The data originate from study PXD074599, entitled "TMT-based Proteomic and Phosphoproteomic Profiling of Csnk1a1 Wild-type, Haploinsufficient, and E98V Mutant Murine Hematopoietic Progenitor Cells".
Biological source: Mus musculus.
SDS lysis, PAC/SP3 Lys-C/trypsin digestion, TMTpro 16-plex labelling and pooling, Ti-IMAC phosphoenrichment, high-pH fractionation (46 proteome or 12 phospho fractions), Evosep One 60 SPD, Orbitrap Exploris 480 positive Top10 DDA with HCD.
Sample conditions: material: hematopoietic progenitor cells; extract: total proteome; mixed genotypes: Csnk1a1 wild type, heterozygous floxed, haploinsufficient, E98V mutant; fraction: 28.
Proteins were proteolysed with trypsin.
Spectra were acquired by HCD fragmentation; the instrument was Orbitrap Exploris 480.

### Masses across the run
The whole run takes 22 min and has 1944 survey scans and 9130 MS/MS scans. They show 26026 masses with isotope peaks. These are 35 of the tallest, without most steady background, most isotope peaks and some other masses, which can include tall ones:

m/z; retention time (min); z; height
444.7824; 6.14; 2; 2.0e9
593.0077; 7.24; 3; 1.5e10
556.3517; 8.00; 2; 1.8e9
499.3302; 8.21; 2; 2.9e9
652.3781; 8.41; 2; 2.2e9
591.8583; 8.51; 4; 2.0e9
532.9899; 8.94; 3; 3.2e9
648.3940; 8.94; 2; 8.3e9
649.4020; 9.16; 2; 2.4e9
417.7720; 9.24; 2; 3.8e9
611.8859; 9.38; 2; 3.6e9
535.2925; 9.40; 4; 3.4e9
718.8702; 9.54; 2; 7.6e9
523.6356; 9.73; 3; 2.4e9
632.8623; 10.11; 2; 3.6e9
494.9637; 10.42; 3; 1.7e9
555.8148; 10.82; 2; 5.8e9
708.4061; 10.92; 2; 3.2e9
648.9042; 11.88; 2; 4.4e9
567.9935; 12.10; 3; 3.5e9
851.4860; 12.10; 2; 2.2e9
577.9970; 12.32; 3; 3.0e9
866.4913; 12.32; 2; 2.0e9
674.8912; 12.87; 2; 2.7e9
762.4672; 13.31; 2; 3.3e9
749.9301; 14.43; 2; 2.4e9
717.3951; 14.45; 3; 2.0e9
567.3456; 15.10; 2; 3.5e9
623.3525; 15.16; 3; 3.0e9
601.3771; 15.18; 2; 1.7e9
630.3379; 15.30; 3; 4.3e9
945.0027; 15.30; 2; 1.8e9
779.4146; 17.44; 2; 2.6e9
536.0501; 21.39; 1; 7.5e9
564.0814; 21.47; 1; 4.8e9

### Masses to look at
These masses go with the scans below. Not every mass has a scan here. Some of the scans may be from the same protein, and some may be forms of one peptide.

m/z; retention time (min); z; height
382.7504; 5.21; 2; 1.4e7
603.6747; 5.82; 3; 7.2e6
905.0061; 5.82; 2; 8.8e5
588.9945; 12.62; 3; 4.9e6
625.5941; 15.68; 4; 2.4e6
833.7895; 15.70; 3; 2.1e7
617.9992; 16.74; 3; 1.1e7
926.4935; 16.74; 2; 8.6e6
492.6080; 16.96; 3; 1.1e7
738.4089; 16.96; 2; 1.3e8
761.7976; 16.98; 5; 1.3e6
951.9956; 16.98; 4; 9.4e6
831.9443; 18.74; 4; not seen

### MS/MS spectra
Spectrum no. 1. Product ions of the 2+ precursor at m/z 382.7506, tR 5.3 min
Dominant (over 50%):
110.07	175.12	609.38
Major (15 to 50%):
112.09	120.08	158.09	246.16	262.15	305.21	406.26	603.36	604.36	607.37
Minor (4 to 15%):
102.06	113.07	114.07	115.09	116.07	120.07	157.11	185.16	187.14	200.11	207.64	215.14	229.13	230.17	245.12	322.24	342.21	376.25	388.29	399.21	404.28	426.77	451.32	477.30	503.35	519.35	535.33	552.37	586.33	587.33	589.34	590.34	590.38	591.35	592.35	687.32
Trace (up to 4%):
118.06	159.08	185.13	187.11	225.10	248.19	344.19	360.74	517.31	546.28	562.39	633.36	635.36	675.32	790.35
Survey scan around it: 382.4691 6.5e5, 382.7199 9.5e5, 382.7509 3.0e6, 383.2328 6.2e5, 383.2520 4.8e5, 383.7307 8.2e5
Candidate peptides: no reliable match

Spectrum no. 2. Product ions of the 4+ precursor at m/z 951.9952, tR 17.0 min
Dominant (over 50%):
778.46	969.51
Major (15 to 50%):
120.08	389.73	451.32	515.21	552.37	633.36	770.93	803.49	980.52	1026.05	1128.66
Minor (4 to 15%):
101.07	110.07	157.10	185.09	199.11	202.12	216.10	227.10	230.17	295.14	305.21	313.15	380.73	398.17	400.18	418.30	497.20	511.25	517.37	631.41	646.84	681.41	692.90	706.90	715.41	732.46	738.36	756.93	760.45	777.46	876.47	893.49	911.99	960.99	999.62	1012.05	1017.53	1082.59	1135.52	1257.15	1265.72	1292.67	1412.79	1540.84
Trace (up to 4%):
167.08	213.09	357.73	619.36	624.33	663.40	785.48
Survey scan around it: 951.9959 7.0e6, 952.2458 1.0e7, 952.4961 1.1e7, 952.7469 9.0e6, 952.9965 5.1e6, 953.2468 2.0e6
Candidate peptides: {"[TMTpro]-LVNTAPVEHFQPNADLIFSDPSQSDPETK[TMTpro]": "99%"}
Source protein: F-BAR domain only protein 1 (Fcho1, Q8K285)
Peak identities: {"778.46": "y4", "969.51": "b15^2", "770.93": "b11^2", "1026.05": "b16^2", "552.37": "y2", "803.49": "b5", "451.32": "y1", "515.21": "internal PSQSD", "120.08": "imm F", "389.73": "y4^2", "633.36": "b9^2", "980.52": "y6", "1128.66": "b8", "706.90": "b10^2", "893.49": "y5", "1082.59": "b17^2", "418.30": "b1", "1540.84": "b11", "681.41": "y3", "398.17": "internal PNAD", "517.37": "b2", "110.07": "imm H", "732.46": "b4", "185.09": "internal PS", "227.10": "internal PE", "313.15": "internal PSQ", "1265.72": "b9", "295.14": "internal PSQ-H2O", "911.99": "b14^2", "511.25": "internal PNADL", "631.41": "b3", "199.11": "internal PE-CO", "960.99": "b15-NH3^2", "646.84": "y9^2", "1257.15": "b20^2", "876.47": "b13^2", "999.62": "b7", "216.10": "internal NT", "1292.67": "y9", "1412.79": "b10", "101.07": "imm Q", "305.21": "tag ion", "738.36": "internal PVEHFQ", "380.73": "y4-H2O^2", "157.10": "internal PS-CO", "1017.53": "b16-NH3^2", "760.45": "y4-H2O", "400.18": "internal PSQS", "624.33": "internal PNADLI", "213.09": "internal DP", "167.08": "internal PS-H2O", "663.40": "y3-H2O", "785.48": "b5-H2O"}

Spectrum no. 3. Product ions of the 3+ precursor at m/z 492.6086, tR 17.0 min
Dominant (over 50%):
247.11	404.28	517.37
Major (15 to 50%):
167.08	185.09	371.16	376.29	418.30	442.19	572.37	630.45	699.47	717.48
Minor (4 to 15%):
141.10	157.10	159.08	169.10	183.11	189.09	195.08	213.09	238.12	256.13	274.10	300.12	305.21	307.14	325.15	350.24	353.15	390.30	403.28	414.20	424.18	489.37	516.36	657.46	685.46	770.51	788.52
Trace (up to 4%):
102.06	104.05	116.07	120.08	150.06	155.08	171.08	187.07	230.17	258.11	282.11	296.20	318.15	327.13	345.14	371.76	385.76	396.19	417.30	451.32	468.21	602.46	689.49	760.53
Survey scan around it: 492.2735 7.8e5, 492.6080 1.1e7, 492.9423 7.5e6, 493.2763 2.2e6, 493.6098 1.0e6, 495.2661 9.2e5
Candidate peptides: {"[TMTpro]-VIISAPSADAPM": "99%"}
Source protein: Glyceraldehyde-3-phosphate dehydrogenase (Gapdh, P16858)
Peak identities: {"517.37": "b2", "404.28": "b1", "247.11": "y2", "371.16": "internal PSAD", "699.47": "b4-H2O", "630.45": "b3", "717.48": "b4", "442.19": "internal PSADA", "185.09": "internal PS", "167.08": "internal PS-H2O", "376.29": "a1", "238.12": "internal SAP-H2O", "305.21": "tag ion", "788.52": "b5", "770.51": "b5-H2O", "157.10": "internal PS-CO", "256.13": "internal SAP", "274.10": "internal SAD", "489.37": "a2", "159.08": "internal SA", "169.10": "internal AP", "141.10": "internal AP-CO", "150.06": "y1", "345.14": "internal SADA", "602.46": "a3", "318.15": "y3", "187.07": "internal AD", "760.53": "a5", "689.49": "a4", "104.05": "imm M", "258.11": "internal ADA"}

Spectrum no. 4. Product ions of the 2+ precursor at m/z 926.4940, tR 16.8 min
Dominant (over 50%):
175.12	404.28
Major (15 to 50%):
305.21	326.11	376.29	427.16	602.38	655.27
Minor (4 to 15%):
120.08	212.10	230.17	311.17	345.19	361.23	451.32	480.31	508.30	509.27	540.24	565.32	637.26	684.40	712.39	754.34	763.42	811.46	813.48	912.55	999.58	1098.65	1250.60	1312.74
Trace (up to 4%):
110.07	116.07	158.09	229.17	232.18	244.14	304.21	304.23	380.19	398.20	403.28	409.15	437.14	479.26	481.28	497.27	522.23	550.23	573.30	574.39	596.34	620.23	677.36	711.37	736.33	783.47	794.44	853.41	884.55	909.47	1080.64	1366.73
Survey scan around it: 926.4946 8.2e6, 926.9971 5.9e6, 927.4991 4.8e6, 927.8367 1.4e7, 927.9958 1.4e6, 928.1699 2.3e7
Candidate peptides: {"[TMTpro]-VPTPNVSVVDLTC[Trioxidation]R": "90%"}
Source protein: Glyceraldehyde-3-phosphate dehydrogenase (Gapdh, P16858) (or a close relative)
Peak identities: {"175.12": "y1", "404.28": "b1", "326.11": "y2", "427.16": "y3", "376.29": "a1", "655.27": "y5", "305.21": "tag ion", "602.38": "b3", "540.24": "y4", "754.34": "y6", "311.17": "internal PNV", "637.26": "y5-H2O", "912.55": "b6", "999.58": "b7", "813.48": "b5", "1250.60": "y11", "212.10": "internal PN", "1098.65": "b8", "509.27": "internal PTPNV", "1312.74": "b10", "409.15": "y3-H2O", "158.09": "y1-NH3", "398.20": "internal PNVS", "574.39": "a3", "522.23": "y4-H2O", "736.33": "y6-H2O", "1080.64": "b8-H2O", "497.27": "internal PNVSV", "884.55": "a6", "853.41": "y7", "596.34": "internal PNVSVV"}

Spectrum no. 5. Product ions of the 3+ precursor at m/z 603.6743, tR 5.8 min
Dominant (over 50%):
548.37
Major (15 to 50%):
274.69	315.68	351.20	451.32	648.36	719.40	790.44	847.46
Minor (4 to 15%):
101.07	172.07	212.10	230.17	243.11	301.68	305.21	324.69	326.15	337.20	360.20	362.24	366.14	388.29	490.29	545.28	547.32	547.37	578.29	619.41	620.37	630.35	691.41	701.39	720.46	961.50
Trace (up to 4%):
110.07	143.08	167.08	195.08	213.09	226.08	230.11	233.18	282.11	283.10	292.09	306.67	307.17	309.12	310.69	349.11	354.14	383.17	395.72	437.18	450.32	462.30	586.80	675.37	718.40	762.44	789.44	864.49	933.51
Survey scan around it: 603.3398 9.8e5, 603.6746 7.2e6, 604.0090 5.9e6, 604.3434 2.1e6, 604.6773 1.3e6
Candidate peptides: {"[TMTpro]-GQGTAAGNQTAPK[TMTpro]": "99%"}
Source protein: FK506-binding protein 15 (Fkbp15, Q6P9Q6)
Peak identities: {"548.37": "y2", "719.40": "b5", "451.32": "y1", "790.44": "b6", "274.69": "y2^2", "648.36": "b4", "847.46": "b7", "619.41": "y3", "630.35": "b4-H2O", "961.50": "b8", "490.29": "b2", "547.32": "b3", "720.46": "y4", "243.11": "internal NQ", "305.21": "tag ion", "212.10": "internal QT-H2O", "701.39": "b5-H2O", "691.41": "a5", "101.07": "imm Q", "620.37": "a4", "172.07": "internal GN", "362.24": "b1", "762.44": "a6", "462.30": "a2", "143.08": "internal AA", "230.11": "internal QT", "933.51": "a8"}

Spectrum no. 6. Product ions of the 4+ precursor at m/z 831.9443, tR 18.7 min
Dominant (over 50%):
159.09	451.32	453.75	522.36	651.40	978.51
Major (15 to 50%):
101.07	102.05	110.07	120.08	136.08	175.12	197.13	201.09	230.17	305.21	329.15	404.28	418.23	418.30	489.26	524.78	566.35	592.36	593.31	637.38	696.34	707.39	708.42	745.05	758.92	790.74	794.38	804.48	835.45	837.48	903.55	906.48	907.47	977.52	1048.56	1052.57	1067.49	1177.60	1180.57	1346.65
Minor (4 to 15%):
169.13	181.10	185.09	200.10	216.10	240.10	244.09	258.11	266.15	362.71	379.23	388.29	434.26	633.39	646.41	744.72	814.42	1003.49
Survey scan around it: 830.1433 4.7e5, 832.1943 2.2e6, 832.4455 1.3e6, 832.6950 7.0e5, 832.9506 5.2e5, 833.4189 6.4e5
Candidate peptides: {"[TMTpro]-VSTDQAAAEQLTLAQAELQSQWEAK[TMTpro]": "99%"}
Source protein: FK506-binding protein 15 (Fkbp15, Q6P9Q6)
Peak identities: {"451.32": "y1", "159.09": "imm W", "522.36": "y2", "651.40": "y3", "977.52": "b7", "906.48": "b6", "837.48": "y4", "835.45": "b5", "101.07": "imm Q", "404.28": "b1", "1048.56": "b8", "102.05": "imm E", "1177.60": "b9", "707.39": "b4", "1052.57": "y6", "305.21": "tag ion", "592.36": "b3", "329.15": "internal AEQ", "633.39": "y3-H2O"}

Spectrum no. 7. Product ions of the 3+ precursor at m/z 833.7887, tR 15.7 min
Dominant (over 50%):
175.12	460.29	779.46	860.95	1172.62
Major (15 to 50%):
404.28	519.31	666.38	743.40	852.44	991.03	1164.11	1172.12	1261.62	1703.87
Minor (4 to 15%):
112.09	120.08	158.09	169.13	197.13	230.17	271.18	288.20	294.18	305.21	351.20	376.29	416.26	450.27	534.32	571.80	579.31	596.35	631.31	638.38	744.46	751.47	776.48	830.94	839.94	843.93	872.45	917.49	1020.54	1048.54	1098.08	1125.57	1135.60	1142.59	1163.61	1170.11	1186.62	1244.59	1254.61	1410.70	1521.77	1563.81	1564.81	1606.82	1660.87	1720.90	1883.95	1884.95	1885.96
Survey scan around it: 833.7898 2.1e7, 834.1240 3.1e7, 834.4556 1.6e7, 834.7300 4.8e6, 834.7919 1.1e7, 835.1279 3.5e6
Candidate peptides: {"[TMTpro]-VDFLPPVGVENREPADATIR": "99%"}
Source protein: Mannosyl-oligosaccharide 1,2-alpha-mannosidase IA (Man1a1, P45700)
Peak identities: {"460.29": "y4", "779.46": "b4", "175.12": "y1", "860.95": "y16^2", "666.38": "b3", "991.03": "y18^2", "519.31": "b2", "743.40": "y7", "852.44": "y16-NH3^2", "1703.87": "y16-NH3", "404.28": "b1", "571.80": "y10^2", "1048.54": "y19^2", "872.45": "y8", "376.29": "a1", "305.21": "tag ion", "1606.82": "y15-NH3", "1410.70": "y13-NH3", "1020.54": "b16^2", "751.47": "a4", "120.08": "imm F", "917.49": "y17^2", "351.20": "internal PPVG", "638.38": "a3", "1720.90": "y16", "1125.57": "y10-NH3", "271.18": "y2-NH3", "579.31": "internal PPVGVE", "158.09": "y1-NH3", "169.13": "internal PV-CO", "1254.61": "y11-NH3", "294.18": "internal PPV", "1142.59": "y10", "288.20": "y2", "1098.08": "b18-NH3^2", "112.09": "imm R-NH3", "197.13": "internal PV", "450.27": "internal PPVGV"}

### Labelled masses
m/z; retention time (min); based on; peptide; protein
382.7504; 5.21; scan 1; unassigned; -
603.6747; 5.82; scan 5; [TMTpro]-GQGTAAGNQTAPK[TMTpro]; Fkbp15
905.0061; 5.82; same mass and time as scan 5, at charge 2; [TMTpro]-GQGTAAGNQTAPK[TMTpro]; Fkbp15
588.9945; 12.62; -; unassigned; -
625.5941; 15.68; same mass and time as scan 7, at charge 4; [TMTpro]-VDFLPPVGVENREPADATIR; Man1a1
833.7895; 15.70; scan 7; [TMTpro]-VDFLPPVGVENREPADATIR; Man1a1
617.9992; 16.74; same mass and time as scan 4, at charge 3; [TMTpro]-VPTPNVSVVDLTC[Trioxidation]R; Gapdh (or a close relative)
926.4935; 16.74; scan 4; [TMTpro]-VPTPNVSVVDLTC[Trioxidation]R; Gapdh (or a close relative)
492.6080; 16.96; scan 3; [TMTpro]-VIISAPSADAPM; Gapdh
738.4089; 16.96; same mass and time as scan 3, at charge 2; [TMTpro]-VIISAPSADAPM; Gapdh
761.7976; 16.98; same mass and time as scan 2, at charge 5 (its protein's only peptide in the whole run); [TMTpro]-LVNTAPVEHFQPNADLIFSDPSQSDPETK[TMTpro]; Fcho1 (rests on one peptide)
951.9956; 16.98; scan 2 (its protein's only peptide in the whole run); [TMTpro]-LVNTAPVEHFQPNADLIFSDPSQSDPETK[TMTpro]; Fcho1 (rests on one peptide)
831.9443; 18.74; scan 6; [TMTpro]-VSTDQAAAEQLTLAQAELQSQWEAK[TMTpro]; Fkbp15

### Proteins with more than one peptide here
- Scans 3 and 4: 2 peptides of Glyceraldehyde-3-phosphate dehydrogenase (Gapdh, P16858). These scans cover residues 117-128 and 233-246 of its 333 residues. 1 of the peptides could also come from a close relative.
- Scans 5 and 6: 2 peptides of FK506-binding protein 15 (Fkbp15, Q6P9Q6). These scans cover residues 50-62 and 782-806 of its 1216 residues.